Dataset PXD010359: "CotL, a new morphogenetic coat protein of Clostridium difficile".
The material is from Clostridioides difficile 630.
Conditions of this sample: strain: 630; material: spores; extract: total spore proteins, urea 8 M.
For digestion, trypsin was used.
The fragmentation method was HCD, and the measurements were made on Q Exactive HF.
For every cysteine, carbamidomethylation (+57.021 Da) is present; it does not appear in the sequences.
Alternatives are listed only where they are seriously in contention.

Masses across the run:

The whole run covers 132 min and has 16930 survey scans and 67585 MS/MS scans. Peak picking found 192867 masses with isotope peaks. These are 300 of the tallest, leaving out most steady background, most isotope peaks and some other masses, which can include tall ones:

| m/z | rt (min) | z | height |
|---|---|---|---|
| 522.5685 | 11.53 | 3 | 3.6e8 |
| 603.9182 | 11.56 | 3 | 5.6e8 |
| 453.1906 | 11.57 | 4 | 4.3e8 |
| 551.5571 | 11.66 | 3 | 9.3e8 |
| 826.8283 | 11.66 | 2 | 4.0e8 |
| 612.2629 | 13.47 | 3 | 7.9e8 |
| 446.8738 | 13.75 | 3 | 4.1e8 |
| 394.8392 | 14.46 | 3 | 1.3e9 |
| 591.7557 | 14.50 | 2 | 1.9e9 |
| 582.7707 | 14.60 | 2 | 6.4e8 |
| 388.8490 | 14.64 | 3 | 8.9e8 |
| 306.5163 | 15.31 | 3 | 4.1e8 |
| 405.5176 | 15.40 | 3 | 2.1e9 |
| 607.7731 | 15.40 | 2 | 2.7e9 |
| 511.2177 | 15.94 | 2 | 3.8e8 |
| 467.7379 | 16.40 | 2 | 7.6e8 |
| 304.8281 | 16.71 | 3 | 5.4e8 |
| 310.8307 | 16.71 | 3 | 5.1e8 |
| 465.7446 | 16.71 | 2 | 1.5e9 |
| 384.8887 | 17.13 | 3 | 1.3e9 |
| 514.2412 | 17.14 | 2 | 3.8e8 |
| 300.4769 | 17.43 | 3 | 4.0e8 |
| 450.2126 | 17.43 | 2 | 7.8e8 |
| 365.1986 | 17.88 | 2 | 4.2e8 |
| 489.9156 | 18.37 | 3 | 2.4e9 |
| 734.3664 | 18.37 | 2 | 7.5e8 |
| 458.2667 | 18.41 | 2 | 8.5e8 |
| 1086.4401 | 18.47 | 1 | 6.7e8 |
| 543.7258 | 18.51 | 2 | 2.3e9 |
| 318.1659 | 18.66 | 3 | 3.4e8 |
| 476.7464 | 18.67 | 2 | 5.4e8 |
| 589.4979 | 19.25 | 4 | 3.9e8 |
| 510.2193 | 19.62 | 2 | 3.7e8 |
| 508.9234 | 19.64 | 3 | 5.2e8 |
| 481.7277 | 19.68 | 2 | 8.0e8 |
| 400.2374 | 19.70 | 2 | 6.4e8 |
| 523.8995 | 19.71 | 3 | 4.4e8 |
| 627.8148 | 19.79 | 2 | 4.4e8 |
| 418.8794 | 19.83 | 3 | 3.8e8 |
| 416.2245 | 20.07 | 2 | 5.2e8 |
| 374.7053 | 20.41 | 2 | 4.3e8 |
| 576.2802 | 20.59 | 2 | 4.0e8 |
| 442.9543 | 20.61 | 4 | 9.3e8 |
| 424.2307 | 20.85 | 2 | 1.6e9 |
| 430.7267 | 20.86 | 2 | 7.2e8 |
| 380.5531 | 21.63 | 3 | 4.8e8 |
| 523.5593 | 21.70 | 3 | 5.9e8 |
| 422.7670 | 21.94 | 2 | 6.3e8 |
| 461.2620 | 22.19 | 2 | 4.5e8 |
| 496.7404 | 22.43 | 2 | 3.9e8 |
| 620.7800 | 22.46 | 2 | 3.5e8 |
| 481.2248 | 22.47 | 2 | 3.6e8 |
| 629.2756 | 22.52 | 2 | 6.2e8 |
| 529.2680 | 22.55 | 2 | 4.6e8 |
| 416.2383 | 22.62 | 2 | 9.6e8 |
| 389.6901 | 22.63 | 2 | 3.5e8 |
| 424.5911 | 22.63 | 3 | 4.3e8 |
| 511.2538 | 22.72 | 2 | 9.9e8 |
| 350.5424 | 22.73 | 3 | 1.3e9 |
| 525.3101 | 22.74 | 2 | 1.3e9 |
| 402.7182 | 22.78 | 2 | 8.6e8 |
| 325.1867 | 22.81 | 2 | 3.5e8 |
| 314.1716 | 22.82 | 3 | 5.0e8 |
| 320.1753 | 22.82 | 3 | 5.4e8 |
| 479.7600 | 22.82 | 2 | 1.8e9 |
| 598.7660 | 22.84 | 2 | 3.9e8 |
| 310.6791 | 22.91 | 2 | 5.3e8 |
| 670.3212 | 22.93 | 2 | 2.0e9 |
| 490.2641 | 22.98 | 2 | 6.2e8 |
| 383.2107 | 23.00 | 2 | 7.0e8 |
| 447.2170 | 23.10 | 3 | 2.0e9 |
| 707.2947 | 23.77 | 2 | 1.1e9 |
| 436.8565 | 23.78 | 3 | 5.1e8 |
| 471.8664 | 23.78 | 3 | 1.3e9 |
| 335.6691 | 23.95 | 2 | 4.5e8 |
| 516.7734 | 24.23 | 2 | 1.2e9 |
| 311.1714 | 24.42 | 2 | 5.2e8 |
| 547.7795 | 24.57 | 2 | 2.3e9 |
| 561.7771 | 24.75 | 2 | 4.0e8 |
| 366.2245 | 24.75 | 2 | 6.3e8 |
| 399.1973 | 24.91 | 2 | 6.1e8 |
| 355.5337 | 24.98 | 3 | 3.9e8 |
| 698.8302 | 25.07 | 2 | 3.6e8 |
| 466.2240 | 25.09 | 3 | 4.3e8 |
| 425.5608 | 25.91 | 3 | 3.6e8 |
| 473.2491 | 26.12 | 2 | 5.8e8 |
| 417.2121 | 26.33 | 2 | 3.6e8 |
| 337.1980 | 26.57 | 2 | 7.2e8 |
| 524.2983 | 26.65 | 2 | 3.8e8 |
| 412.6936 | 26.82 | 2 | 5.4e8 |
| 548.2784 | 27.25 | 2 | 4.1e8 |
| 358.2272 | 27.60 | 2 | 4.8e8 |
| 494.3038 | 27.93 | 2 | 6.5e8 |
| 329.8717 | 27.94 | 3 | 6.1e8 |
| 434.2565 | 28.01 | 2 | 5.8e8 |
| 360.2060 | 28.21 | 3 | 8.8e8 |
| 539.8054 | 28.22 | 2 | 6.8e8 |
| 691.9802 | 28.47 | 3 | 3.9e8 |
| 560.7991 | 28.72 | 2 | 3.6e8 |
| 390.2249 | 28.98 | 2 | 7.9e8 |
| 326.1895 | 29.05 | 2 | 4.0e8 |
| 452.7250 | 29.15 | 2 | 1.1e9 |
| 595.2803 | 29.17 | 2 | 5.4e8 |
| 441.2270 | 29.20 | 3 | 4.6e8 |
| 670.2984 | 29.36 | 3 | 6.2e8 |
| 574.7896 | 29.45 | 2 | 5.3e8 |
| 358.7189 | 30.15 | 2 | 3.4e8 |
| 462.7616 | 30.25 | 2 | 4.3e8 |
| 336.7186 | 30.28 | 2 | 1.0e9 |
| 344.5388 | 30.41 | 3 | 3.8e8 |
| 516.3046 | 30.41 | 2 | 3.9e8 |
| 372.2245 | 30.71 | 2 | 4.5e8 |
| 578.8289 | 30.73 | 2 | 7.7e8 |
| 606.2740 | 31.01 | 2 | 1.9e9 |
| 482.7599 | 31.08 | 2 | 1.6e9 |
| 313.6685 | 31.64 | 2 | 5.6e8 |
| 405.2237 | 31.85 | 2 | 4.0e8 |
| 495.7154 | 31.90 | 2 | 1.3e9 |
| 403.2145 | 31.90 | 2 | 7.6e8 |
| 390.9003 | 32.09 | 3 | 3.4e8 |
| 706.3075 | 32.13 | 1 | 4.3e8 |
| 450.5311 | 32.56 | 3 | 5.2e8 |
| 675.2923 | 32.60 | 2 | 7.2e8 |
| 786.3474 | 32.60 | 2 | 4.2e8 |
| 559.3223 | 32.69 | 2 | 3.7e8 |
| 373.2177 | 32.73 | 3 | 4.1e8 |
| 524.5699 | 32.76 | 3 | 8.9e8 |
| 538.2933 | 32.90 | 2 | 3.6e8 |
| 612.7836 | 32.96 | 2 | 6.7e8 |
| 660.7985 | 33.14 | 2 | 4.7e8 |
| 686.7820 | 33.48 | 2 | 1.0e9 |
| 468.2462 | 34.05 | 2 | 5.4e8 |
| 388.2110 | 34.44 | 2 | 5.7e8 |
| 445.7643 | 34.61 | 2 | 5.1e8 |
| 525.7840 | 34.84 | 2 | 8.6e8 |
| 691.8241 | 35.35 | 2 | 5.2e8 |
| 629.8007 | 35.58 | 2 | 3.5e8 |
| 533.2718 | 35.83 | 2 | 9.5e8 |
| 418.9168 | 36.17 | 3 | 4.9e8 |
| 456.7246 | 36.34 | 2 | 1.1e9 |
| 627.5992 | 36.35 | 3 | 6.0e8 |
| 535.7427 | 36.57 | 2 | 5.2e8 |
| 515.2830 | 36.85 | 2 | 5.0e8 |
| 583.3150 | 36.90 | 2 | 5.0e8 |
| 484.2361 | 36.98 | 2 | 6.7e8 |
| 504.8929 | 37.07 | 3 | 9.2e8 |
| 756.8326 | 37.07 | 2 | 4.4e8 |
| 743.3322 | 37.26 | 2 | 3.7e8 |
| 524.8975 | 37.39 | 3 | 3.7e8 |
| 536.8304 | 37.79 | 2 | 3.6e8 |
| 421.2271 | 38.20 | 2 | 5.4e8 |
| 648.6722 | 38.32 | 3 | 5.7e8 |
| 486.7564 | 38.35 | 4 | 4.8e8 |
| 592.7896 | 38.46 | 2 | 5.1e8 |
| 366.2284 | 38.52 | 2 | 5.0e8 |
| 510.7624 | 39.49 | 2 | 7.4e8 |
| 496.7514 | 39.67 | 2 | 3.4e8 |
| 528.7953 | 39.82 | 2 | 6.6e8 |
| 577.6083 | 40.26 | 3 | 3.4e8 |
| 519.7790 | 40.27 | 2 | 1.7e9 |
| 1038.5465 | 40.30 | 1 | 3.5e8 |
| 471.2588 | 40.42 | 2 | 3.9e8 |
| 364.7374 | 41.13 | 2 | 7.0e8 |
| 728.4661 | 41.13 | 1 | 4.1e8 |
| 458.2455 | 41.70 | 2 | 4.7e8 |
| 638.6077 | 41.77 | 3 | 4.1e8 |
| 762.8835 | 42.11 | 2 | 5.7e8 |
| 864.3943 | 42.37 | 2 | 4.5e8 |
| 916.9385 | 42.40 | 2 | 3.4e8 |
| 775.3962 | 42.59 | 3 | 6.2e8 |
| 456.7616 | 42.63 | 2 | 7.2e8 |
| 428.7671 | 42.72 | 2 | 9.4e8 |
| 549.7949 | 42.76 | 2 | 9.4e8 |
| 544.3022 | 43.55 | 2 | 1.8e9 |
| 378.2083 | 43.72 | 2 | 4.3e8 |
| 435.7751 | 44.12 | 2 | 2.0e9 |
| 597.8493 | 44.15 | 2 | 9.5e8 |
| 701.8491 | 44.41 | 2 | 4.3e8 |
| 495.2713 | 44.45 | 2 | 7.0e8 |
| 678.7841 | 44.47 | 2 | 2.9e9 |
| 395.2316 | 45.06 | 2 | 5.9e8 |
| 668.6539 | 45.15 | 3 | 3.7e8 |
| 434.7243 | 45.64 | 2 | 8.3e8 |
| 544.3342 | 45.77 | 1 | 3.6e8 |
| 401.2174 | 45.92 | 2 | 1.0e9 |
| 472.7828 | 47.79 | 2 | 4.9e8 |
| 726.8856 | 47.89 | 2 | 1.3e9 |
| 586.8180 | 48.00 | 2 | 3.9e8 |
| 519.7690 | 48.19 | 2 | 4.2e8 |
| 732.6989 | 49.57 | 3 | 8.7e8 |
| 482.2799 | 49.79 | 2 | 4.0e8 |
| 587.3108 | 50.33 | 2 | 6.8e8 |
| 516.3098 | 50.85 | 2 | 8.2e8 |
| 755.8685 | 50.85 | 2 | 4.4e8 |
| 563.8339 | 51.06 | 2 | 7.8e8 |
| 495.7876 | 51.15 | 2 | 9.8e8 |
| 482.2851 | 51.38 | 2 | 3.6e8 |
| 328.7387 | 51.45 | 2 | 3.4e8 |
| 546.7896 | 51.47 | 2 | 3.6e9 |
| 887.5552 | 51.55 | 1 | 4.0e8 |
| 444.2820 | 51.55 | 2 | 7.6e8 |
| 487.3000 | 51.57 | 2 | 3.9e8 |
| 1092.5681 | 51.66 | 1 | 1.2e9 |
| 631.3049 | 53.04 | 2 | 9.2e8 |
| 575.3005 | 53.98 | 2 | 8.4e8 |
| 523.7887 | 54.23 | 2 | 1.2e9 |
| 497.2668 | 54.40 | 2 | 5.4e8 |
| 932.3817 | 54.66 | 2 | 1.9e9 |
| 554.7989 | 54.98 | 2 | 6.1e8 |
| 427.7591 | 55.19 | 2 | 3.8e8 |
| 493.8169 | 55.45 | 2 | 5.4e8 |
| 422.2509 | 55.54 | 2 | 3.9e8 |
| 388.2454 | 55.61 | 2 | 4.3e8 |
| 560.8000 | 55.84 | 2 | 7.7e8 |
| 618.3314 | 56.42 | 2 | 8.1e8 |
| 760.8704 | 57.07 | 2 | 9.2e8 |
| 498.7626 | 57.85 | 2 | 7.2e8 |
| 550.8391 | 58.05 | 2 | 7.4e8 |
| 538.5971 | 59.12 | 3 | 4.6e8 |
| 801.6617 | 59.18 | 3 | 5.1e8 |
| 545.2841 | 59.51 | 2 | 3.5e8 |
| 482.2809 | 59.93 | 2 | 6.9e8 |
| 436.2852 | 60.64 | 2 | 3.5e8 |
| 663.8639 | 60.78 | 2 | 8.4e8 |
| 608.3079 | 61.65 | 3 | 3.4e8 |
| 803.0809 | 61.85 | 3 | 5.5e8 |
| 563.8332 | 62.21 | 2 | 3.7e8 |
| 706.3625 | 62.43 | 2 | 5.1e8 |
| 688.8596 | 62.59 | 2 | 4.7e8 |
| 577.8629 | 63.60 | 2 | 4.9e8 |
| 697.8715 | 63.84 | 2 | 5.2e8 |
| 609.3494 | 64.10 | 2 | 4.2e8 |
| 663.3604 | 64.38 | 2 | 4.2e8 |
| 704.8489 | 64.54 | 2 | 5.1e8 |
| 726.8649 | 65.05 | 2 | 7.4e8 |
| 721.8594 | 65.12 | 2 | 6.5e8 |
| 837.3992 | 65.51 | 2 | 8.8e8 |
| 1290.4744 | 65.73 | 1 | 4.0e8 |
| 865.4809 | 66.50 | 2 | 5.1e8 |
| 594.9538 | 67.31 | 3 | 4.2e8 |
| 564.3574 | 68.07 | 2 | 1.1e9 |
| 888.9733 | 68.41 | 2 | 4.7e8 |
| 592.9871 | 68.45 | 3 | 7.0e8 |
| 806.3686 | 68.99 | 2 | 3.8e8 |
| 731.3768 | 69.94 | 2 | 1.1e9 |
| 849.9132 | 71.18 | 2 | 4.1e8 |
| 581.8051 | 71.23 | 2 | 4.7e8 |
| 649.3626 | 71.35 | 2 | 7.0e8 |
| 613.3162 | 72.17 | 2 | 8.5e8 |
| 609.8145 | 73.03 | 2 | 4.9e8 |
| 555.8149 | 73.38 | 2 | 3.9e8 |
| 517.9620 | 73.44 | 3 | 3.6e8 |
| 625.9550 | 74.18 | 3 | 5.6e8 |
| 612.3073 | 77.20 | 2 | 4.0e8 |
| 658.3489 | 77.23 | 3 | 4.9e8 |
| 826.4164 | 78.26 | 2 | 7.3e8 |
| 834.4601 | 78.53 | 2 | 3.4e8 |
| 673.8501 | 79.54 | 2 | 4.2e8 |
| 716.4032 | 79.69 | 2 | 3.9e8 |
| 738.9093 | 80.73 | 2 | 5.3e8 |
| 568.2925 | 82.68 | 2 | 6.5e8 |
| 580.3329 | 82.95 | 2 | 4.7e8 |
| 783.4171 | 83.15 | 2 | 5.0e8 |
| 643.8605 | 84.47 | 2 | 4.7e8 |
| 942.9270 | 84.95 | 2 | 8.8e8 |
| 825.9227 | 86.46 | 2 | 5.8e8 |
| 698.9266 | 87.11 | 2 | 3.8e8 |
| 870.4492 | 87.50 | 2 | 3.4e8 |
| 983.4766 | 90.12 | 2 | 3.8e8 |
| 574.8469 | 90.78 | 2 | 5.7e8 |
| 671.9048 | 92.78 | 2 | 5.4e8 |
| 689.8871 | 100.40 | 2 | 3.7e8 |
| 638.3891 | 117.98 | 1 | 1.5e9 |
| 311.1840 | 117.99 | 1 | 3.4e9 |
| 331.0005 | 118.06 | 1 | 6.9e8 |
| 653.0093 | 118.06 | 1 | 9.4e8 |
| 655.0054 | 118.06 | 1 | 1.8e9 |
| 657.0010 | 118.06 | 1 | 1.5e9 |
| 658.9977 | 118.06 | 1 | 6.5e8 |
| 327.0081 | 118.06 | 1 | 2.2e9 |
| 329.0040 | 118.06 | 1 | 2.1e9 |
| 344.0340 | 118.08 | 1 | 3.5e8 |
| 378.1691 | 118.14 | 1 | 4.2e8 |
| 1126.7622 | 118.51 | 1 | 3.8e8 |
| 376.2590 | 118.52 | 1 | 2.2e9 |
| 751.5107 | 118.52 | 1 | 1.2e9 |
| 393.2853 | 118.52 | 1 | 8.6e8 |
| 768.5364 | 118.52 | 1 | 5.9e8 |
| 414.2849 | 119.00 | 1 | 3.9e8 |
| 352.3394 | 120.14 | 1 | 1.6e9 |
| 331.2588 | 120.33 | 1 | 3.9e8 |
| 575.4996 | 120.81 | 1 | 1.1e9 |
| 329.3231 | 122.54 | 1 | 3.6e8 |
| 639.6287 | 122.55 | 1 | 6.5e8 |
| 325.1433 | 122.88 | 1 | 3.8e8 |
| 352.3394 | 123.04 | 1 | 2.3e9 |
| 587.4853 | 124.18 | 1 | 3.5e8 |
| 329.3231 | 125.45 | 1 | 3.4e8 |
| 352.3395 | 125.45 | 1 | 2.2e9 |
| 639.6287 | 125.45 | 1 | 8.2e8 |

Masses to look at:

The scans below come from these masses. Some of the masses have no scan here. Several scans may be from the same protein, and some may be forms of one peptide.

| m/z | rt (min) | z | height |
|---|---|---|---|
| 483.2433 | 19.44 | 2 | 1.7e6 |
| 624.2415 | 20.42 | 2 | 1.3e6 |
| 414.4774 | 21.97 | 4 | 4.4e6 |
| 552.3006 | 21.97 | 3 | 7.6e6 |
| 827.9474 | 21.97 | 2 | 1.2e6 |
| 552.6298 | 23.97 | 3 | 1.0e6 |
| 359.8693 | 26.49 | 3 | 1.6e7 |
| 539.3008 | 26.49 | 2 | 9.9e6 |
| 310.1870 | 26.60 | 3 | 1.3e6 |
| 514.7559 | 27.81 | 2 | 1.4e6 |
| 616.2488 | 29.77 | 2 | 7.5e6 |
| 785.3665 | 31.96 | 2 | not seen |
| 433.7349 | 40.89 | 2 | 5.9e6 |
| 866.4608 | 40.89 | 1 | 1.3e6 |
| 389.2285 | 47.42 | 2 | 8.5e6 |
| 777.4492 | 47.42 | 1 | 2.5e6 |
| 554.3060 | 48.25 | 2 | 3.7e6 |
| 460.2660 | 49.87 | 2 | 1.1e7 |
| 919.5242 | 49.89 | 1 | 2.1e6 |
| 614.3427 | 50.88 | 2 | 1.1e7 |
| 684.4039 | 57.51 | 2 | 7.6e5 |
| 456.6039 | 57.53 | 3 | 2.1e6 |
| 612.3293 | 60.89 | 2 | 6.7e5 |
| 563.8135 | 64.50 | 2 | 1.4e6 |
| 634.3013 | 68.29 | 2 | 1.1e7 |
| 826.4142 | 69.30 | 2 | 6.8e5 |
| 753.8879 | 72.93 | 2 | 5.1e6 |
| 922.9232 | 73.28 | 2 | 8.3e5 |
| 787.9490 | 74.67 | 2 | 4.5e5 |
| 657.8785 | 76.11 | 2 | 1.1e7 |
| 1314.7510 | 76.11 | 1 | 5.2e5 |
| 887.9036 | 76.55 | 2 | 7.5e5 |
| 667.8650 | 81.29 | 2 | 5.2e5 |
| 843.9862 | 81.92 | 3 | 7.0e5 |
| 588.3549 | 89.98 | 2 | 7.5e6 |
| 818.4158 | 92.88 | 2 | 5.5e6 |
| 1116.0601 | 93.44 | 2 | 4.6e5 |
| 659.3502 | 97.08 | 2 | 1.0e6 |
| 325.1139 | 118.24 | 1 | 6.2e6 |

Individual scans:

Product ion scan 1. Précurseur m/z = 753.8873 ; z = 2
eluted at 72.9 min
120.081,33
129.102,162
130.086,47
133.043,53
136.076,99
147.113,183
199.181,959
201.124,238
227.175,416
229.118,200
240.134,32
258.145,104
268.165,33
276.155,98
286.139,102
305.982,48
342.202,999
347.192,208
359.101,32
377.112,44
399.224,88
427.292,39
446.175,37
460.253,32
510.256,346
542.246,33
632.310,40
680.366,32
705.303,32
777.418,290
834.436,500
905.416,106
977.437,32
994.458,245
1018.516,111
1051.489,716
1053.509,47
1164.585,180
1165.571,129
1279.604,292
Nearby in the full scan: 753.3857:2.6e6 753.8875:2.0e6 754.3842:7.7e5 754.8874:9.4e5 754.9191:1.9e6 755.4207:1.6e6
Proposed peptide: LLDLGCGPGLYAEK at M+1
Conf.: near certain
Peak identities:
342.202 → b3
199.181 → a2
1051.489 → y10
834.436 → y8
227.175 → b2
510.256 → y4
1279.604 → y12
777.418 → y7
994.458 → y9
201.124 → int LD-CO
347.192 → y3
229.118 → int LD
147.113 → y1
129.102 → y1-H2O
258.145 → y2-H2O
286.139 → int DLG
136.076 → imm Y
276.155 → y2
399.224 → int LDLG
133.043 → imm C(cam)
130.086 → y1-NH3
268.165 → int PGL
977.437 → y9-NH3
680.366 → y6

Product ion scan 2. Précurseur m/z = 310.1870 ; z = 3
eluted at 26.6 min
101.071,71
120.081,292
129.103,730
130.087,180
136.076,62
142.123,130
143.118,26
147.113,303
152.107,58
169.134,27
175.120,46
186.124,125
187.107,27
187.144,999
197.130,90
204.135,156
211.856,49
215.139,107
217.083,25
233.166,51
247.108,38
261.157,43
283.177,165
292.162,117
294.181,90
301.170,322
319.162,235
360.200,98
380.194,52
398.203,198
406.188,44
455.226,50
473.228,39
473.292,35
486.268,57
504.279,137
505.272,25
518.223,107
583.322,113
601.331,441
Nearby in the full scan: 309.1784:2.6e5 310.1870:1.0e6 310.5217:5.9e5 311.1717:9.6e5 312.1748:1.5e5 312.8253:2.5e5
Proposed peptide: LTIPGKN[+0.9840]GK
Conf.: near certain
Peak identities:
187.144 → a2
129.103 → y1-H2O
601.331 → y6
301.170 → y6^2
147.113 → y1
319.162 → y3
398.203 → int PGKN[+0.9840]
130.087 → y1-NH3
283.177 → int PGK
204.135 → y2
504.279 → y5
186.124 → y2-H2O
215.139 → b2
197.130 → b2-H2O
455.226 → int PGKN[+0.9840]G
187.107 → y2-NH3

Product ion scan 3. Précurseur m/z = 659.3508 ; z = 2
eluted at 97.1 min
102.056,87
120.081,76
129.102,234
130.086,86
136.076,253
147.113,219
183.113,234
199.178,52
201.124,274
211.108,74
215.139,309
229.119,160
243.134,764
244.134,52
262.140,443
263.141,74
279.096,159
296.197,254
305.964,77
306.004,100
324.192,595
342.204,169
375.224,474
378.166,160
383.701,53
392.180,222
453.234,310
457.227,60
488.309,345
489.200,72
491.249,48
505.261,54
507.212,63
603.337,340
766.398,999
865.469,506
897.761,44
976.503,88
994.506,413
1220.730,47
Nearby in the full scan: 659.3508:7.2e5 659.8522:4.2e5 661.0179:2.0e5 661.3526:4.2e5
Proposed peptide: [-17.0265]-QVIEVYDILDK
Conf.: near certain
Peak identities:
766.398 → y6
243.134 → int IE
324.192 → b3
865.469 → y7
375.224 → y3
262.140 → y2
994.506 → y8
488.309 → y4
603.337 → y5
453.234 → b4
215.139 → int IE-CO
201.124 → int EV-CO
296.197 → a3
136.076 → imm Y
183.113 → a2
129.102 → y1-H2O
392.180 → int EVY
147.113 → y1
342.204 → int VIE
229.119 → int EV
378.166 → int VYD
279.096 → int YD
976.503 → y8-H2O
102.056 → imm E
130.086 → y1-NH3
211.108 → b2
263.141 → int VY
507.212 → int EVYD
457.227 → int DILD
383.701 → y6^2
491.249 → int VYDI

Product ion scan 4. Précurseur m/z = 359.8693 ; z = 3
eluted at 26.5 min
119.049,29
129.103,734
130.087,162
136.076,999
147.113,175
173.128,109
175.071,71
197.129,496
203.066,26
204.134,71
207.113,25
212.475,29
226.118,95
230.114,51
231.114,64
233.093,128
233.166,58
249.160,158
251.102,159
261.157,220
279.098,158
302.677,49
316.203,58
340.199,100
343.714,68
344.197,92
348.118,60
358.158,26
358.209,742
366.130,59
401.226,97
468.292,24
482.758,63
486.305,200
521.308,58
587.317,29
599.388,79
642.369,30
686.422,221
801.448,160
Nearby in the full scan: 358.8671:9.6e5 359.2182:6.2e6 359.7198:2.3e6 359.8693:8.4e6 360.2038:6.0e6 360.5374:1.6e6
Proposed peptide: IYDSLKPGGK
Conf.: near certain
Peak identities:
136.076 → imm Y
358.209 → y4
129.103 → y1-H2O
686.422 → y7
261.157 → y3
486.305 → y5
147.113 → y1
130.087 → y1-NH3
801.448 → y8
251.102 → int YD-CO
249.160 → a2
279.098 → int YD
340.199 → y4-H2O
401.226 → y8^2
599.388 → y6
175.071 → int DS-CO
204.134 → y2
343.714 → y7^2
482.758 → y9^2
348.118 → int YDS-H2O
366.130 → int YDS
203.066 → int DS

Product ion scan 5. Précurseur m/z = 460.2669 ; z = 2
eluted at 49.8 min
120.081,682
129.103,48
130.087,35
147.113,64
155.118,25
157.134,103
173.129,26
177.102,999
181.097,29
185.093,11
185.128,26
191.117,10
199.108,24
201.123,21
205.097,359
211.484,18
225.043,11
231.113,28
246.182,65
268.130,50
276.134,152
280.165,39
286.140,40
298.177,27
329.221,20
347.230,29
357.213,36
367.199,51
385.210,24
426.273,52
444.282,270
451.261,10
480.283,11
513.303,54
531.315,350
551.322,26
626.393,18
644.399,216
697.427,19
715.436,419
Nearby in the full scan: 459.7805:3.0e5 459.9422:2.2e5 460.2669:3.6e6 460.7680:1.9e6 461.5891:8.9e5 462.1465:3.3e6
Proposed peptide: GFAISPTVK
Conf.: near certain
Peak identities:
177.102 → a2
120.081 → imm F
715.436 → y7
205.097 → b2
531.315 → y5
444.282 → y4
644.399 → y6
276.134 → b3
157.134 → int AI-CO
246.182 → y2
147.113 → y1
513.303 → y5-H2O
426.273 → y4-H2O
268.130 → int SPT-H2O
129.103 → y1-H2O
286.140 → int SPT
280.165 → int ISP-H2O
130.087 → y1-NH3
347.230 → y3
181.097 → int PT-H2O
298.177 → int ISP
185.128 → int AI
173.129 → int IS-CO
385.210 → int SPTV
199.108 → int PT
201.123 → int IS
329.221 → y3-H2O
697.427 → y7-H2O
626.393 → y6-H2O
185.093 → int SP
451.261 → parent-H2O^2

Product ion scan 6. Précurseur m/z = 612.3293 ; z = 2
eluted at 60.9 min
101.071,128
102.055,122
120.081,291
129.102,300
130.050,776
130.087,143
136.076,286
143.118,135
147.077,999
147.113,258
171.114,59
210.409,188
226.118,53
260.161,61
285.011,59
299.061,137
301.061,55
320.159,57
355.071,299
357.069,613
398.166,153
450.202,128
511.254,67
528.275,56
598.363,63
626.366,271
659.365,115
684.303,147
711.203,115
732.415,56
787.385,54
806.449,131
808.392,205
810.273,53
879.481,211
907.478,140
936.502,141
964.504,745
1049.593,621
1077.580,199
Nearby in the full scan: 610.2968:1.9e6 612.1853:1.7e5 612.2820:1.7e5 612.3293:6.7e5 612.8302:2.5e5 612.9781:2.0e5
Proposed peptide: LNRFQTFGIQ
Conf.: very likely
Peak identities:
147.077 → y1
130.050 → y1-NH3
964.504 → b8
1049.593 → a9
120.081 → imm F
879.481 → a7
1077.580 → b9
936.502 → a8
907.478 → b7
101.071 → imm Q
659.365 → b5
260.161 → y2

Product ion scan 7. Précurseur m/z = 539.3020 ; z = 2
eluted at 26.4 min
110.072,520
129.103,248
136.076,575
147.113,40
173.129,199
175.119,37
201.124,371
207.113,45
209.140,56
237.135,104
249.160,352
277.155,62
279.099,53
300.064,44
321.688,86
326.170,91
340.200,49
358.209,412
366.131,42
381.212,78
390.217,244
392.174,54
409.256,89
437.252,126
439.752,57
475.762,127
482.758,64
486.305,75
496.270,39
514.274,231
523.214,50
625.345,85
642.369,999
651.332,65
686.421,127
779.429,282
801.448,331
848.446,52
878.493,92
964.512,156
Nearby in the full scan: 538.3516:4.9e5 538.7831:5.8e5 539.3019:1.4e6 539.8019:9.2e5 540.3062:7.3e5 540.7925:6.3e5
Same neutral mass as scan 4, in a different charge state and at about the same time. Recurring here: scan 4's y1, y4, y5, y7, y8 and y9^2.
Proposed peptide: IYDSLKPGGK
Conf.: near certain
Peak identities:
136.076 → imm Y
358.209 → y4
249.160 → a2
801.448 → y8
129.103 → y1-H2O
964.512 → y9
686.421 → y7
486.305 → y5
482.758 → y9^2
277.155 → b2
340.200 → y4-H2O
366.131 → int YDS
147.113 → y1

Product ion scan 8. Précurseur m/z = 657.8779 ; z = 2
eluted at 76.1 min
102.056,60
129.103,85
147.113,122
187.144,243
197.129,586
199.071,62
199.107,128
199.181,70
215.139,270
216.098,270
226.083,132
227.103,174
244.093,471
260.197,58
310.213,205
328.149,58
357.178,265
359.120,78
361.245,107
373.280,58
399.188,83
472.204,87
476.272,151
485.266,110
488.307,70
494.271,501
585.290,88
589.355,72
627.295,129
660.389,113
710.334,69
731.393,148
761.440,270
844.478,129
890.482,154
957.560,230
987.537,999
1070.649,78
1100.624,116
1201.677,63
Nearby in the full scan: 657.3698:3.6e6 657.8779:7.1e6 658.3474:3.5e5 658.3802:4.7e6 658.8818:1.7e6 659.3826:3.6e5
Proposed peptide: ITLPETAIDTLK
Conf.: near certain
Peak identities:
987.537 → y9
197.129 → b2-H2O
494.271 → y9^2
761.440 → y7
215.139 → b2
187.144 → a2
310.213 → b3-H2O
227.103 → int PE
890.482 → y8
476.272 → y4
627.295 → int PETAID
199.107 → int PE-CO
147.113 → y1
1100.624 → y10
660.389 → y6
485.266 → y9-H2O^2
361.245 → y3
129.103 → y1-H2O
399.188 → int PETA
589.355 → y5
1201.677 → y11
102.056 → imm E
260.197 → y2
328.149 → int PET
Probable second peptide in the scan: NEILINEDLLK, charge 2, m/z 657.37; its peaks: b2 244.093, b3 357.178, y3 373.280, y4 488.307, y6 731.393, y7 844.478, y8 957.560, y9 1070.649

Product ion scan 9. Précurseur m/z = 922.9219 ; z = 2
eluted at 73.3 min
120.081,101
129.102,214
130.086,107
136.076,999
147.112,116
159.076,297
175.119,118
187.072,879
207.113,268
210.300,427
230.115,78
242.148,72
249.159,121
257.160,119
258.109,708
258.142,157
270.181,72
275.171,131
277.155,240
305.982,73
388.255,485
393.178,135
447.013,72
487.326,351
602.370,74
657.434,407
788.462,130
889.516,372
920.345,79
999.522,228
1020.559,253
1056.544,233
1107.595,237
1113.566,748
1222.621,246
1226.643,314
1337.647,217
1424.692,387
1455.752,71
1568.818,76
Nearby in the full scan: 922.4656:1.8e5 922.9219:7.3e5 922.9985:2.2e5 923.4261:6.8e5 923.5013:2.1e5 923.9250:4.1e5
Proposed peptide: GEAYSDDSMTMGLVLQK
Conf.: near certain
Peak identities:
136.076 → imm Y
187.072 → b2
258.109 → b3
388.255 → y3
657.434 → y6
1424.692 → y13
889.516 → y8
487.326 → y4
159.076 → a2
1020.559 → y9
1222.621 → y11
1107.595 → y10
1337.647 → y12
129.102 → y1-H2O
258.142 → y2-NH3
275.171 → y2
788.462 → y7
257.160 → y2-H2O
147.112 → y1
130.086 → y1-NH3
230.115 → a3
270.181 → int GLV
242.148 → int LQ

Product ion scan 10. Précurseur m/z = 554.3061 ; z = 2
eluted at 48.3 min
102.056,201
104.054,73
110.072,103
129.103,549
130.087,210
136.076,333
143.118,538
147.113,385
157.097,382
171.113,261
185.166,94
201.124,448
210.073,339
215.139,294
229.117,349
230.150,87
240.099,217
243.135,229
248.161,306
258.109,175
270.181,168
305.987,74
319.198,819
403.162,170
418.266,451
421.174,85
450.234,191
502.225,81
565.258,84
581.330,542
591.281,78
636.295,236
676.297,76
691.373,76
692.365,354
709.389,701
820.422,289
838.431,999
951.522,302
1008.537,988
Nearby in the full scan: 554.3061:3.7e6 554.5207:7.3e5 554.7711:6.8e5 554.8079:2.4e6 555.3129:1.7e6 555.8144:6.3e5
Proposed peptide: VGLEQYVATK
Conf.: near certain
Peak identities:
838.431 → y7
1008.537 → y9
319.198 → y3
709.389 → y6
129.103 → a2
581.330 → y5
143.118 → int GL-CO
418.266 → y4
147.113 → y1
157.097 → b2
692.365 → y6-NH3
136.076 → imm Y
248.161 → y2
951.522 → y8
215.139 → int LE-CO
820.422 → y7-H2O
171.113 → int GL
243.135 → int LE
240.099 → int EQ-H2O
130.087 → y1-NH3
102.056 → imm E
258.109 → int EQ
403.162 → int EQY-H2O
270.181 → b3
230.150 → y2-H2O
421.174 → int EQY
691.373 → y6-H2O

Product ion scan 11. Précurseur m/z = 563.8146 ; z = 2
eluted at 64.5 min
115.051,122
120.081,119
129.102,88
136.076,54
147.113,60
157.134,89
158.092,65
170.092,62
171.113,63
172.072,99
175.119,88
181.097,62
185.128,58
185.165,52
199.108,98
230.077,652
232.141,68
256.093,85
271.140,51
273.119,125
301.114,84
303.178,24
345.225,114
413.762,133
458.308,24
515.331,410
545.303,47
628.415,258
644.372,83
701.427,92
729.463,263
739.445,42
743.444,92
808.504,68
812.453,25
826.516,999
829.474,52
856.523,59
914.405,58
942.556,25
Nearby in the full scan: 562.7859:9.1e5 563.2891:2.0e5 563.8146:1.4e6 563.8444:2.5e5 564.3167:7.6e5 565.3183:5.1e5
Proposed peptide: GGDAPTLGILGR
Conf.: near certain
Peak identities:
826.516 → y8
230.077 → b3
515.331 → y5
729.463 → y7
628.415 → y6
413.762 → y8^2
273.119 → a4
115.051 → b2
345.225 → y3
199.108 → int PT
175.119 → y1
301.114 → b4
232.141 → y2
808.504 → y8-H2O
158.092 → y1-NH3
171.113 → int LG
181.097 → int PT-H2O
458.308 → y4

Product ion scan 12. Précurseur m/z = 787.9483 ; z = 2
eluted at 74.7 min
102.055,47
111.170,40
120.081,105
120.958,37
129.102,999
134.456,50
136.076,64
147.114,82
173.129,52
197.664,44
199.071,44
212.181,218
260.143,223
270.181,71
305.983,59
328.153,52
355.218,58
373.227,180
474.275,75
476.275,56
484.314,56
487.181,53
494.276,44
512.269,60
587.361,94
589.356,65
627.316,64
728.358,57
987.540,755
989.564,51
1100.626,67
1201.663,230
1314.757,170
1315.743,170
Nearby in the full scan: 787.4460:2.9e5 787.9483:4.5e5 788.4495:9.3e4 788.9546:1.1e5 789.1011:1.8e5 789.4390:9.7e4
Proposed peptide: MKITLPETAIDTLK at M+1
Conf.: near certain
Peak identities:
129.102 → y1-H2O
987.540 → y9
1201.663 → y11
260.143 → b2
373.227 → b3
1314.757 → y12
587.361 → b5
147.114 → y1
474.275 → b4
1100.626 → y10
589.356 → y5
355.218 → b3-H2O
476.275 → y4
328.153 → int PET
102.055 → imm E
494.276 → y9^2

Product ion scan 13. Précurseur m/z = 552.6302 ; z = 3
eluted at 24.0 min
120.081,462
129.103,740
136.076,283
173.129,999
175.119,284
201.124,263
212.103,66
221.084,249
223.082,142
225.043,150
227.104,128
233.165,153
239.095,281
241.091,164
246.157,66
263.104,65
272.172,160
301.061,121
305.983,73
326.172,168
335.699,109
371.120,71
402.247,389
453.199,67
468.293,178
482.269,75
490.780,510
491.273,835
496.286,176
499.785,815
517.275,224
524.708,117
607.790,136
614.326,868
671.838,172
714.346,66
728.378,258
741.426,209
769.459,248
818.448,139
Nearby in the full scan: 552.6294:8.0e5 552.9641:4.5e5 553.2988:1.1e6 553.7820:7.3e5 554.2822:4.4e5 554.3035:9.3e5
Proposed peptide: SILKDNQDKPN[+0.9840]NIR
Conf.: near certain
Peak identities:
173.129 → a2
614.326 → y5
402.247 → y3
175.119 → y1
201.124 → b2
728.378 → y12^2
517.275 → y4
671.838 → y11^2
607.790 → y10^2

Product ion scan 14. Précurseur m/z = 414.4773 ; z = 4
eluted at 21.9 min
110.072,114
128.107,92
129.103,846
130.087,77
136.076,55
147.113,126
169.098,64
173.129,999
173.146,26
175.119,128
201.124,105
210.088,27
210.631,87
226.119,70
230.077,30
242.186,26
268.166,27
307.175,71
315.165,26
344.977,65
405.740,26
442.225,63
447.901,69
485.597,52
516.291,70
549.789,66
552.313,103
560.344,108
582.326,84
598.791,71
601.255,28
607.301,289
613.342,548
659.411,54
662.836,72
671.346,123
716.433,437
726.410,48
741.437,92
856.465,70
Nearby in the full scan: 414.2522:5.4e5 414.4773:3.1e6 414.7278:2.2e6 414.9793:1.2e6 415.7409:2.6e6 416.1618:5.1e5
Relative to scan 13, the neutral mass is about 0.99 Da lighter. Recurring here: scan 13's b2 and y1. Moved by the same mass, divided by the ion's charge: scan 13's y4 to 516.291, y5 to 613.342, y10^2 to 607.301, y11^2 to 671.346.
Proposed peptide: SILKDNQDKPNNIR
Conf.: near certain
Peak identities:
173.129 → a2
613.342 → y5
607.301 → y10^2
175.119 → y1
671.346 → y11^2
201.124 → b2
741.437 → y6
662.836 → y11-NH3^2
307.175 → y5^2
598.791 → y10-NH3^2
516.291 → y4
856.465 → y7
447.901 → y11^3
549.789 → y9^2
485.597 → y12^3
230.077 → int DN
242.186 → int LK

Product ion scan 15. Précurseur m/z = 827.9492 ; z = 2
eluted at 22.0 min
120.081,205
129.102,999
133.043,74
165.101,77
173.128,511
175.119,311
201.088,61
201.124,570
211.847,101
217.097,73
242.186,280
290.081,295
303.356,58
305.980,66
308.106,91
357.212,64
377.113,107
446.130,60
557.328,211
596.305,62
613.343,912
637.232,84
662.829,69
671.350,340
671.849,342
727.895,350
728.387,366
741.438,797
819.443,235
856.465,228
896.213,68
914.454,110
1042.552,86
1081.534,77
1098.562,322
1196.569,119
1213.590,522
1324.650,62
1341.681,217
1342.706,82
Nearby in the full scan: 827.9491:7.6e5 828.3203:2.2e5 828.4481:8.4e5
The same neutral mass as scan 14, in a different charge state and at about the same time. Recurring here: that scan's b2, y1, y5, y6, y7 and y11^2.
Proposed peptide: SILKDNQDKPNNIR
Conf.: near certain
Peak identities:
613.343 → y5
741.438 → y6
201.124 → b2
1213.590 → y10
173.128 → a2
727.895 → y12^2
671.849 → y11^2+i
671.350 → y11^2
1098.562 → y9
175.119 → y1
242.186 → int LK
819.443 → parent-NH3^2
856.465 → y7
1341.681 → y11
557.328 → b5
1196.569 → y10-NH3
914.454 → b8
1042.552 → b9
1081.534 → y9-NH3
662.829 → y11-NH3^2
357.212 → int LKD
1324.650 → y11-NH3
596.305 → y5-NH3

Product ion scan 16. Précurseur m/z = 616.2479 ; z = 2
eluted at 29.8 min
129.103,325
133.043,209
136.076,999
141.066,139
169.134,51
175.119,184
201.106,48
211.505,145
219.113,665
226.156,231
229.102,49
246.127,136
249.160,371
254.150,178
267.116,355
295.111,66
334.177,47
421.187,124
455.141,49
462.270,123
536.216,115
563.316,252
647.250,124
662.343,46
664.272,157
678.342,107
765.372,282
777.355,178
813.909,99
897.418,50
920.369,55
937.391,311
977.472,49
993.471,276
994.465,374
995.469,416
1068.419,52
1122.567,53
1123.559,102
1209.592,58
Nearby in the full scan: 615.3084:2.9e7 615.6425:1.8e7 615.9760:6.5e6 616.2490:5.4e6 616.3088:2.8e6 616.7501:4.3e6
Proposed peptide: YMCLQDNCK
Conf.: near certain
Peak identities:
136.076 → imm Y
267.116 → a2
129.103 → y1-H2O
937.391 → y7
133.043 → imm C(cam)
777.355 → y6
664.272 → y5
647.250 → y5-NH3
421.187 → y3
536.216 → y4
295.111 → b2
1068.419 → y8
455.141 → b3

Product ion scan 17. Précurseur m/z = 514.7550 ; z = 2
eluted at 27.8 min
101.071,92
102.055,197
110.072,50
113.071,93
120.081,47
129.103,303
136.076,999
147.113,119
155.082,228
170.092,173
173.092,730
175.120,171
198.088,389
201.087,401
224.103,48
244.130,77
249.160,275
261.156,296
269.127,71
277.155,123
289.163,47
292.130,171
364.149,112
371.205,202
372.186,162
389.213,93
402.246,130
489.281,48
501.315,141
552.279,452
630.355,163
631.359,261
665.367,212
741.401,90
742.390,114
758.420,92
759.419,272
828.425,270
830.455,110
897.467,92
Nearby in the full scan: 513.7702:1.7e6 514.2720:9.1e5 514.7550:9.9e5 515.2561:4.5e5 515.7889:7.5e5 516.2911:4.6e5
Proposed peptide: AEYLYQNK
Conf.: near certain
Peak identities:
136.076 → imm Y
173.092 → a2
552.279 → y4
201.087 → b2
129.103 → y1-H2O
261.156 → y2
249.160 → int YL-CO
828.425 → y6
665.367 → y5
371.205 → y3-H2O
102.055 → imm E
292.130 → int YQ
372.186 → y3-NH3
277.155 → int YL
147.113 → y1
364.149 → b3
389.213 → y3
101.071 → imm Q
244.130 → y2-NH3

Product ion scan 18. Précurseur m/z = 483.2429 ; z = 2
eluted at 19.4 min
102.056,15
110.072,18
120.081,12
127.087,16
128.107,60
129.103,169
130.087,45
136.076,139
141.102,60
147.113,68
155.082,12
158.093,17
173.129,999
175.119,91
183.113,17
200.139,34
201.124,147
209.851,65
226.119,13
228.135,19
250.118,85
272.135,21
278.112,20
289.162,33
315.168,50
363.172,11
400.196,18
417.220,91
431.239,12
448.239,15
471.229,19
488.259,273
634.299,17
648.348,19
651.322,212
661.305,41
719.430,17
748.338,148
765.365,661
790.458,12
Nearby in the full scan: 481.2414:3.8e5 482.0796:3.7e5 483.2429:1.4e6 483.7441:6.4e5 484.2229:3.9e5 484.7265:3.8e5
Proposed peptide: SINYAQNR
Conf.: near certain
Peak identities:
173.129 → a2
765.365 → y6
488.259 → y4
651.322 → y5
748.338 → y6-NH3
201.124 → b2
136.076 → imm Y
417.220 → y3
175.119 → y1
250.118 → int NY-CO
315.168 → b3
200.139 → int IN-CO
289.162 → y2
272.135 → y2-NH3
278.112 → int NY
471.229 → y4-NH3
228.135 → int IN
400.196 → y3-NH3
183.113 → b2-H2O
158.093 → y1-NH3
634.299 → y5-NH3

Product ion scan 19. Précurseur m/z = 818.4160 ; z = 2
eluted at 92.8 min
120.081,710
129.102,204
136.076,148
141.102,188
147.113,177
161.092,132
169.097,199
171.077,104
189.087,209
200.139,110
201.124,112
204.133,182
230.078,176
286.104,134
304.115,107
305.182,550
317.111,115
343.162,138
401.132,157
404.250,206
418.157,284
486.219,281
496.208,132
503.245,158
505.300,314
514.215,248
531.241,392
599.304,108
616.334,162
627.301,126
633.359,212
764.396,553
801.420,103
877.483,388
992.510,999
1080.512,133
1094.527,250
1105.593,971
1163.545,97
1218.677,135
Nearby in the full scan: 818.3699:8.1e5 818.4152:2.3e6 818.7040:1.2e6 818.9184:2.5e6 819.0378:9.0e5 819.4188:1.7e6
Proposed peptide: TSDNLLDIMQTVTGK
Conf.: near certain
Peak identities:
992.510 → y9
1105.593 → y10
764.396 → y7
305.182 → y3
531.241 → b5
877.483 → y8
505.300 → y5
418.157 → b4
514.215 → b5-NH3
633.359 → y6
189.087 → b2
404.250 → y4
129.102 → y1-H2O
204.133 → y2
147.113 → y1
230.078 → int DN
616.334 → y6-NH3
503.245 → a5
401.132 → b4-NH3
343.162 → int DNL
1218.677 → y11
286.104 → b3-H2O
161.092 → a2
627.301 → b6-NH3
317.111 → int SDN
201.124 → int TV
304.115 → b3
171.077 → b2-H2O

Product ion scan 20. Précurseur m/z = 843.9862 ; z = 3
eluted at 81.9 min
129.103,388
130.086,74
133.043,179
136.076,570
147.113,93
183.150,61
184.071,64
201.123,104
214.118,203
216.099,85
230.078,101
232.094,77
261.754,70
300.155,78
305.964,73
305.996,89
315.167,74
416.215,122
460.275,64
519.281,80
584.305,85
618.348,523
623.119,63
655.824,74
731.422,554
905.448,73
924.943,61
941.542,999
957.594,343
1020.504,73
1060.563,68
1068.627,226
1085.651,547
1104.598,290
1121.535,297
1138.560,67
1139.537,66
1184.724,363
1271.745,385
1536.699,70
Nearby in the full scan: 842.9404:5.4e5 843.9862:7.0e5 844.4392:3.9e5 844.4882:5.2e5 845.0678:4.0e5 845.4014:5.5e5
Proposed peptide: none found

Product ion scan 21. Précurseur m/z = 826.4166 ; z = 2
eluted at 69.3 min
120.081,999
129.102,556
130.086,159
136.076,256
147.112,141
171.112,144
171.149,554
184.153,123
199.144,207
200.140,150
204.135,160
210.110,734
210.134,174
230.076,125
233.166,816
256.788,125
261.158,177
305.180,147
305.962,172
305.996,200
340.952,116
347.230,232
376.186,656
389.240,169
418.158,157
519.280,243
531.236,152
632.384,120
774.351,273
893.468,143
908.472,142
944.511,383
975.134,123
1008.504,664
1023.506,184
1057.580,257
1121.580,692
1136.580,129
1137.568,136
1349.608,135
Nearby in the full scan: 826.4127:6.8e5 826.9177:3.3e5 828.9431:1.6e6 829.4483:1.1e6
Relative to scan 19, this peptide measures about 16.00 Da heavier. Shared peaks include that scan's b4, b5, y1, y2 and y3. Moved by the same mass: scan 19's y8 to 893.468, y9 to 1008.504, y10 to 1121.580.
Proposed peptide: TSDNLLDIM[+15.9949]QTVTGK
Conf.: near certain
Peak identities:
1121.580 → y10
1008.504 → y9
129.102 → y1-H2O
1057.580 → y10-CH4SO
204.135 → y2
130.086 → y1-NH3
418.158 → b4
531.236 → b5
305.180 → y3
893.468 → y8
147.112 → y1

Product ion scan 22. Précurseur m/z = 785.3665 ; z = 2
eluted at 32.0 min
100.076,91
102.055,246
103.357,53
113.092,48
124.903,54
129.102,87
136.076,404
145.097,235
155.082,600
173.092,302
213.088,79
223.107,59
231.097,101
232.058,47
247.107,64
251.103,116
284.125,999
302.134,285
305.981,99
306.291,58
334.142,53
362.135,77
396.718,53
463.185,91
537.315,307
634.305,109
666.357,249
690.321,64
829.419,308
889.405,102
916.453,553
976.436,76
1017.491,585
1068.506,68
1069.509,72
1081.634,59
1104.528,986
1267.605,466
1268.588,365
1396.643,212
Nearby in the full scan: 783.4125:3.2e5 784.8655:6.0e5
Proposed peptide: ATEYSTSYESFRK at M+1
Conf.: near certain
Peak identities:
284.125 → b3-H2O
1104.528 → y9
155.082 → b2-H2O
1017.491 → y8
916.453 → y7
1267.605 → y10
136.076 → imm Y
829.419 → y6
537.315 → y4
173.092 → b2
302.134 → b3
666.357 → y5
102.055 → imm E
145.097 → a2
1396.643 → y11
251.103 → int YS
634.305 → y10^2
231.097 → int TE
129.102 → y1-H2O
213.088 → int TE-H2O
690.321 → y11-NH3^2
223.107 → int YS-CO

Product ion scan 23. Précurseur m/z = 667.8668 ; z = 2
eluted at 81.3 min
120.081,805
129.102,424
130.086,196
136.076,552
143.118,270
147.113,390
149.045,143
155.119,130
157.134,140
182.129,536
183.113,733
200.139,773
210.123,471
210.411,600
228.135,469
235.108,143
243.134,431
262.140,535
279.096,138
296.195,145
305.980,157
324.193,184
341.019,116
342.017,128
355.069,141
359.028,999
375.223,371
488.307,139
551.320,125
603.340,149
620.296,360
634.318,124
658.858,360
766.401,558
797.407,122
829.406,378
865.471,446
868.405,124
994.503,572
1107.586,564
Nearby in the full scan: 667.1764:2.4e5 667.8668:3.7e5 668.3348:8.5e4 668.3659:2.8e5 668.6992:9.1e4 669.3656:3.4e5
Compared with scan 3, the neutral mass is about 17.03 Da heavier. Shared peaks include scan 3's y1, y2, y3, y4, y5, y6, y7 and y8. Shifted by that mass: scan 3's b2 to 228.135.
Proposed peptide: QVIEVYDILDK
Conf.: near certain
Peak identities:
200.139 → a2
994.503 → y8
1107.586 → y9
766.401 → y6
136.076 → imm Y
262.140 → y2
210.123 → b2-H2O
228.135 → b2
865.471 → y7
243.134 → int IE
129.102 → y1-H2O
147.113 → y1
829.406 → b7-H2O
375.223 → y3
658.858 → parent-H2O^2
130.086 → y1-NH3
324.193 → b3-NH3
603.340 → y5
488.307 → y4
279.096 → int YD
551.320 → b5-H2O

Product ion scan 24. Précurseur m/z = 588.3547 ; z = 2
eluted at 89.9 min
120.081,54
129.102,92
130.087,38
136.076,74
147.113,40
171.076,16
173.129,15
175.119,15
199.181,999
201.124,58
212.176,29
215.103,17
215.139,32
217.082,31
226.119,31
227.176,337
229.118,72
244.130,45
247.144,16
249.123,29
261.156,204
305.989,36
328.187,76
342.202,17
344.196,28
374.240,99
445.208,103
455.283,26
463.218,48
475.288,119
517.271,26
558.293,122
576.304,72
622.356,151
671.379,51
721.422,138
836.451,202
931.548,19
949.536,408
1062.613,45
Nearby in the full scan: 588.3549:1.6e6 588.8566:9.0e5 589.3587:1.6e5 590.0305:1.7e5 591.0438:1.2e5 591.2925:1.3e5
Proposed peptide: LILDVFTINK
Conf.: near certain
Peak identities:
199.181 → a2
949.536 → y8
227.176 → b2
261.156 → y2
836.451 → y7
622.356 → y5
721.422 → y6
475.288 → y4
374.240 → y3
129.102 → y1-H2O
328.187 → int LDV
229.118 → int LD
201.124 → int LD-CO
120.081 → imm F
463.218 → int DVFT
1062.613 → y9
244.130 → y2-NH3
147.113 → y1
130.087 → y1-NH3
215.139 → int TI
249.123 → int FT
455.283 → b4
215.103 → int DV
342.202 → int ILD
247.144 → int VF

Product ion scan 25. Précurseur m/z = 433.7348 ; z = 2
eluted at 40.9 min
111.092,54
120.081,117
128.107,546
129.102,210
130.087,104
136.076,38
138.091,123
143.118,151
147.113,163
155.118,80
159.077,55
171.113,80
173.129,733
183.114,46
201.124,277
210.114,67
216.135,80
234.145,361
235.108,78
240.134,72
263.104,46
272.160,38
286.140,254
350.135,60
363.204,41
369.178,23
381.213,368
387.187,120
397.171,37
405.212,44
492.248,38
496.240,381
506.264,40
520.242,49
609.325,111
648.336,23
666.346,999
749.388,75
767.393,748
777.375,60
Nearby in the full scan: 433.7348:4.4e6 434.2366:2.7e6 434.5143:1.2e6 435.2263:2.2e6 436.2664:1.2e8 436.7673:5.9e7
Proposed peptide: VTGIDFSK
Conf.: near certain
Peak identities:
666.346 → y6
767.393 → y7
173.129 → a2
496.240 → y4
381.213 → y3
234.145 → y2
201.124 → b2
286.140 → int GID
129.102 → y1-H2O
147.113 → y1
143.118 → int GI-CO
387.187 → int TGID
120.081 → imm F
609.325 → y5
130.087 → y1-NH3
171.113 → int GI
216.135 → y2-H2O
235.108 → int FS
749.388 → y7-H2O
240.134 → b3-H2O
350.135 → int DFS
159.077 → int TG
263.104 → int DF
183.114 → b2-H2O
363.204 → y3-H2O
272.160 → int TGI
648.336 → y6-H2O

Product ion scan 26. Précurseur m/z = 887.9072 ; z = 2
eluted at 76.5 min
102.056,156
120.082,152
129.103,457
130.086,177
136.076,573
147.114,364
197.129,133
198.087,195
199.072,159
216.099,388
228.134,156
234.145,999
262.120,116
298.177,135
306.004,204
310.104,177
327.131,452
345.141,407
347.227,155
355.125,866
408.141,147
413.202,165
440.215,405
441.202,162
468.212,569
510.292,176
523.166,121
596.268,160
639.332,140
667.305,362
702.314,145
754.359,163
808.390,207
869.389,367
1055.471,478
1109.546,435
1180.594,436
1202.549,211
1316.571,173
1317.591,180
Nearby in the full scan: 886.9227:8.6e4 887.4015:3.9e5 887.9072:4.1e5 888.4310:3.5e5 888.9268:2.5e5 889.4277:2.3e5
Proposed peptide: QSEINFWDDEYISK at M+1
Conf.: near certain
Peak identities:
234.145 → y2
136.076 → imm Y
1055.471 → y8
129.103 → y1-H2O
327.131 → b3-H2O
345.141 → b3
440.215 → b4-H2O
216.099 → b2
869.389 → y7
147.114 → y1
1202.549 → y9
198.087 → b2-H2O
130.086 → y1-NH3
510.292 → y4
1316.571 → y10
754.359 → y6
441.202 → b4-NH3
199.072 → b2-NH3
102.056 → imm E
228.134 → int IN
347.227 → y3
120.082 → imm F
408.141 → int DEY
702.314 → b6-NH3
639.332 → y5
523.166 → int DDEY
262.120 → int NF

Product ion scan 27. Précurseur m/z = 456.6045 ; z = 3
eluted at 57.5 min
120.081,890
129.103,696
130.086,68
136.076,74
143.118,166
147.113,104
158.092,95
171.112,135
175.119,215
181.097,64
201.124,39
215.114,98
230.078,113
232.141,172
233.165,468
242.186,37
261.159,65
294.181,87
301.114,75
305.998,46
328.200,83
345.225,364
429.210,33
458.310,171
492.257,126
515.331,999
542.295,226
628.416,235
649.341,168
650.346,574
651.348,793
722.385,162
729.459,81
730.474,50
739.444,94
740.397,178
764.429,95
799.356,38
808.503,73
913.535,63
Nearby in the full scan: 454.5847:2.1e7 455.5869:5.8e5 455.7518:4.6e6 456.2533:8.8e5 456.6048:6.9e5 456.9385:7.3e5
Compared with scan 11, this peptide measures about 241.18 Da heavier. The peaks in common include scan 11's y1, y2, y3, y4, y5, y6 and y7. Shifted by that mass: that scan's b4 to 542.295 (b6 here).
Proposed peptide: LKGGDAPTLGILGR
Conf.: near certain
Peak identities:
515.331 → y5
345.225 → y3
628.416 → y6
542.295 → b6
175.119 → y1
740.397 → b8
232.141 → y2
458.310 → y4
722.385 → b8-H2O
230.078 → int GGD
215.114 → y2-NH3
158.092 → y1-NH3
328.200 → y3-NH3
729.459 → y7
301.114 → int GGDA
808.503 → y8-H2O
242.186 → b2

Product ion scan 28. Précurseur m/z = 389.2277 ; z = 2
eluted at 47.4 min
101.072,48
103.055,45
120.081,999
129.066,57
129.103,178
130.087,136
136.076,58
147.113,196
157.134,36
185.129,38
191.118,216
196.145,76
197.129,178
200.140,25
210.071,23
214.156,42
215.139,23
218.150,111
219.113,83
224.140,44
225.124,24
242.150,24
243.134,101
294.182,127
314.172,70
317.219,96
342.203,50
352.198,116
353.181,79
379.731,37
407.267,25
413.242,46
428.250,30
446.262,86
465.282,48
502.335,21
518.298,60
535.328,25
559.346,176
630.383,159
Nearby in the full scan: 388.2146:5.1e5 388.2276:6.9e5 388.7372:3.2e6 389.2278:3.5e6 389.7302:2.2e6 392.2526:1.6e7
Proposed peptide: FAIEVAK
Conf.: near certain
Peak identities:
120.081 → imm F
191.118 → a2
147.113 → y1
129.103 → y1-H2O
559.346 → y5
630.383 → y6
130.087 → y1-NH3
218.150 → y2
243.134 → int IE
317.219 → y3
446.262 → y4
219.113 → b2
314.172 → int AIE
342.203 → int IEV
413.242 → int AIEV
185.129 → int AI
157.134 → int AI-CO
428.250 → y4-H2O
200.140 → y2-H2O
225.124 → int IE-H2O
215.139 → int IE-CO

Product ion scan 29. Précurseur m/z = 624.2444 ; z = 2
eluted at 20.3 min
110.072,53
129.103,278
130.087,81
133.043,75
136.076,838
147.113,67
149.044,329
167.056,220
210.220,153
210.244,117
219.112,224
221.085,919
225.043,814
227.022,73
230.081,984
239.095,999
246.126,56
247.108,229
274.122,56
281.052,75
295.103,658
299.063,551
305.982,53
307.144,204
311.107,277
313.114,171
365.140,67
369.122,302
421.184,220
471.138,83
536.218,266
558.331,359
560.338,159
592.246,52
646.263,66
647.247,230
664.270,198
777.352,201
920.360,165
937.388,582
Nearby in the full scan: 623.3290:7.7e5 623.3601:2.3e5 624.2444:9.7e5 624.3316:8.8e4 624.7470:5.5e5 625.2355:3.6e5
Relative to scan 16, the neutral mass is about 15.99 Da heavier. Shared peaks include that scan's y3, y4, y5, y6 and y7. Moved by the same mass: scan 16's b2 to 311.107, b3 to 471.138.
Proposed peptide: YM[+15.9949]CLQDNCK
Conf.: near certain
Peak identities:
136.076 → imm Y
937.388 → y7
129.103 → y1-H2O
311.107 → b2
536.218 → y4
647.247 → y5-NH3
247.108 → b2-CH4SO
421.184 → y3
307.144 → y2
777.352 → y6
664.270 → y5
920.360 → y7-NH3
471.138 → b3
130.087 → y1-NH3
133.043 → imm C(cam)
147.113 → y1
646.263 → y5-H2O
592.246 → parent-CH4SO^2

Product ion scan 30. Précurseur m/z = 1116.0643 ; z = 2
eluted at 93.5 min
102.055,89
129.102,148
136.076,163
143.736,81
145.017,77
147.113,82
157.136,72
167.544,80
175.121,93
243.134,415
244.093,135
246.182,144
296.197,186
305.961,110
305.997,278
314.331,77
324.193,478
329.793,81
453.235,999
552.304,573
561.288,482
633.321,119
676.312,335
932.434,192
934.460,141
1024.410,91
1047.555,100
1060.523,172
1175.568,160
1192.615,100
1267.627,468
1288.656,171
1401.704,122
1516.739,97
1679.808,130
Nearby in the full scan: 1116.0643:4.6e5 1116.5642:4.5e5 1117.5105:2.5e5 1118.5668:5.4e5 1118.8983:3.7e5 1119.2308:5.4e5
Relative to scan 3, this peptide measures about 913.43 Da heavier. The peaks in common include that scan's b3, b4 and y1. Shifted by that mass: scan 3's y2 to 1175.568 (y11 here), y3 to 1288.656 (y12 here), y5 to 1516.739 (y14 here), y6 to 1679.808 (y15 here).
Proposed peptide: [-17.0265]-QVIEVYDILDKADANGEEVK
Conf.: very likely
Peak identities:
453.235 → b4
552.304 → b5
561.288 → y5
324.193 → b3
243.134 → int IE
932.434 → y9
296.197 → a3
1060.523 → y10
1288.656 → y12
136.076 → imm Y
1175.568 → y11
129.102 → y1-H2O
246.182 → y2
1679.808 → y15
1401.704 → y13
1516.739 → y14
102.055 → imm E
147.113 → y1

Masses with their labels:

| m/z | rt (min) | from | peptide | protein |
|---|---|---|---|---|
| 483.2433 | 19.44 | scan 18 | SINYAQNR | Methyltransferase domain protein (Q186W9) |
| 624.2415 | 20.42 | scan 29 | YM[+15.9949]CLQDNCK | Methyltransferase domain protein (Q186W9) |
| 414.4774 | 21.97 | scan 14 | SILKDNQDKPNNIR | Uncharacterized protein (Q187Q3) |
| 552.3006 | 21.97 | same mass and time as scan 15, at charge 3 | SILKDNQDKPNNIR | Uncharacterized protein (Q187Q3) |
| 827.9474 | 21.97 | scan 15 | SILKDNQDKPNNIR | Uncharacterized protein (Q187Q3) |
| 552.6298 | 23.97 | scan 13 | SILKDNQDKPN[+0.9840]NIR | Uncharacterized protein (Q187Q3) |
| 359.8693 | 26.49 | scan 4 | IYDSLKPGGK | Methyltransferase domain protein (Q186W9) |
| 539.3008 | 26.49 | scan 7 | IYDSLKPGGK | Methyltransferase domain protein (Q186W9) |
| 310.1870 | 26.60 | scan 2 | LTIPGKN[+0.9840]GK | DUF1177 domain-containing protein (Q189X3) |
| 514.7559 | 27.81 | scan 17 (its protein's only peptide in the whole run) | AEYLYQNK | Lipoprotein (Q182M5) (rests on one peptide) |
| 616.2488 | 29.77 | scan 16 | YMCLQDNCK | Methyltransferase domain protein (Q186W9) |
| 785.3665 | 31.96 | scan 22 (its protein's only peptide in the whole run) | ATEYSTSYESFRK at M+1 | Lipoprotein (Q182M5) (rests on one peptide) |
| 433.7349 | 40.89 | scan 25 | VTGIDFSK | Methyltransferase domain protein (Q186W9) |
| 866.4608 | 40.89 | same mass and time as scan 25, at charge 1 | VTGIDFSK | Methyltransferase domain protein (Q186W9) |
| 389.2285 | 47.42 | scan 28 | FAIEVAK | DUF1177 domain-containing protein (Q189X3) |
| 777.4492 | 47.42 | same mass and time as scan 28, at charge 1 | FAIEVAK | DUF1177 domain-containing protein (Q189X3) |
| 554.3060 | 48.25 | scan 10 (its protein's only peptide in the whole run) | VGLEQYVATK | pyrF (rests on one peptide) |
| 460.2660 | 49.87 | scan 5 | GFAISPTVK | DUF1177 domain-containing protein (Q189X3) |
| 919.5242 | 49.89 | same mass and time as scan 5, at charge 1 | GFAISPTVK | DUF1177 domain-containing protein (Q189X3) |
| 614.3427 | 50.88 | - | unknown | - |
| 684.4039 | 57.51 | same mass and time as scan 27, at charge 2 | LKGGDAPTLGILGR | DUF1177 domain-containing protein (Q189X3) |
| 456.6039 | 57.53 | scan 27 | LKGGDAPTLGILGR | DUF1177 domain-containing protein (Q189X3) |
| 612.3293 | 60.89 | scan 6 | LNRFQTFGIQ | DUF1177 domain-containing protein (Q189X3) |
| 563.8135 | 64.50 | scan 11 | GGDAPTLGILGR | DUF1177 domain-containing protein (Q189X3) |
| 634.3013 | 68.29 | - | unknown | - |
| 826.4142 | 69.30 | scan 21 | TSDNLLDIM[+15.9949]QTVTGK | DUF1177 domain-containing protein (Q189X3) |
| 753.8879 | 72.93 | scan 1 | LLDLGCGPGLYAEK at M+1 | Methyltransferase domain protein (Q186W9) |
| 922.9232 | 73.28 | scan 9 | GEAYSDDSMTMGLVLQK | Methyltransferase domain protein (Q186W9) |
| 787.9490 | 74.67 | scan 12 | MKITLPETAIDTLK at M+1 | Uncharacterized protein (Q187Q3) |
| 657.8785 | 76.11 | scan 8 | ITLPETAIDTLK | Uncharacterized protein (Q187Q3) |
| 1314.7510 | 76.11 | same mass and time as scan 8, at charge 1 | ITLPETAIDTLK | Uncharacterized protein (Q187Q3) |
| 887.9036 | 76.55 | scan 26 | QSEINFWDDEYISK at M+1 | Methyltransferase domain protein (Q186W9) |
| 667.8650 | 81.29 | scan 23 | QVIEVYDILDK | DUF1177 domain-containing protein (Q189X3) |
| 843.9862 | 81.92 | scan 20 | unknown | - |
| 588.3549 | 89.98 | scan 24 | LILDVFTINK | Methyltransferase domain protein (Q186W9) |
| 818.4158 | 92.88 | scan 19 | TSDNLLDIMQTVTGK | DUF1177 domain-containing protein (Q189X3) |
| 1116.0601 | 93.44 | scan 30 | [-17.0265]-QVIEVYDILDKADANGEEVK | DUF1177 domain-containing protein (Q189X3) (or a close relative) |
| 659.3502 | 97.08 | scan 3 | [-17.0265]-QVIEVYDILDK | DUF1177 domain-containing protein (Q189X3) |
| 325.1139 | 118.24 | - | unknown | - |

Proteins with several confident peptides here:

- Scans 1, 4, 7, 9, 16, 18, 24, 25, 26 and 29: 8 peptides of Methyltransferase domain protein (CD630_17590, Q186W9). These scans cover residues 17-30, 70-83, 91-98, 100-107, 156-175, 199-207 and 260-276 of its 276 residues.
- Scans 2, 3, 5, 6, 11, 19, 21, 23, 27, 28 and 30: 9 peptides of DUF1177 domain-containing protein (CD630_07800, Q189X3). These scans cover residues 5-24, 52-74, 176-184, 191-205, 271-277 and 302-311 of its 311 residues. 1 of the peptides could also come from a close relative.
- Scans 8, 12, 13, 14 and 15: 3 peptides of Uncharacterized protein (CD630_19430, Q187Q3). These scans cover residues 1-28 of its 106 residues.
- Scans 17 and 22: 2 peptides of Lipoprotein (CD630_25380, Q182M5). These scans cover residues 129-136 and 174-186 of its 294 residues.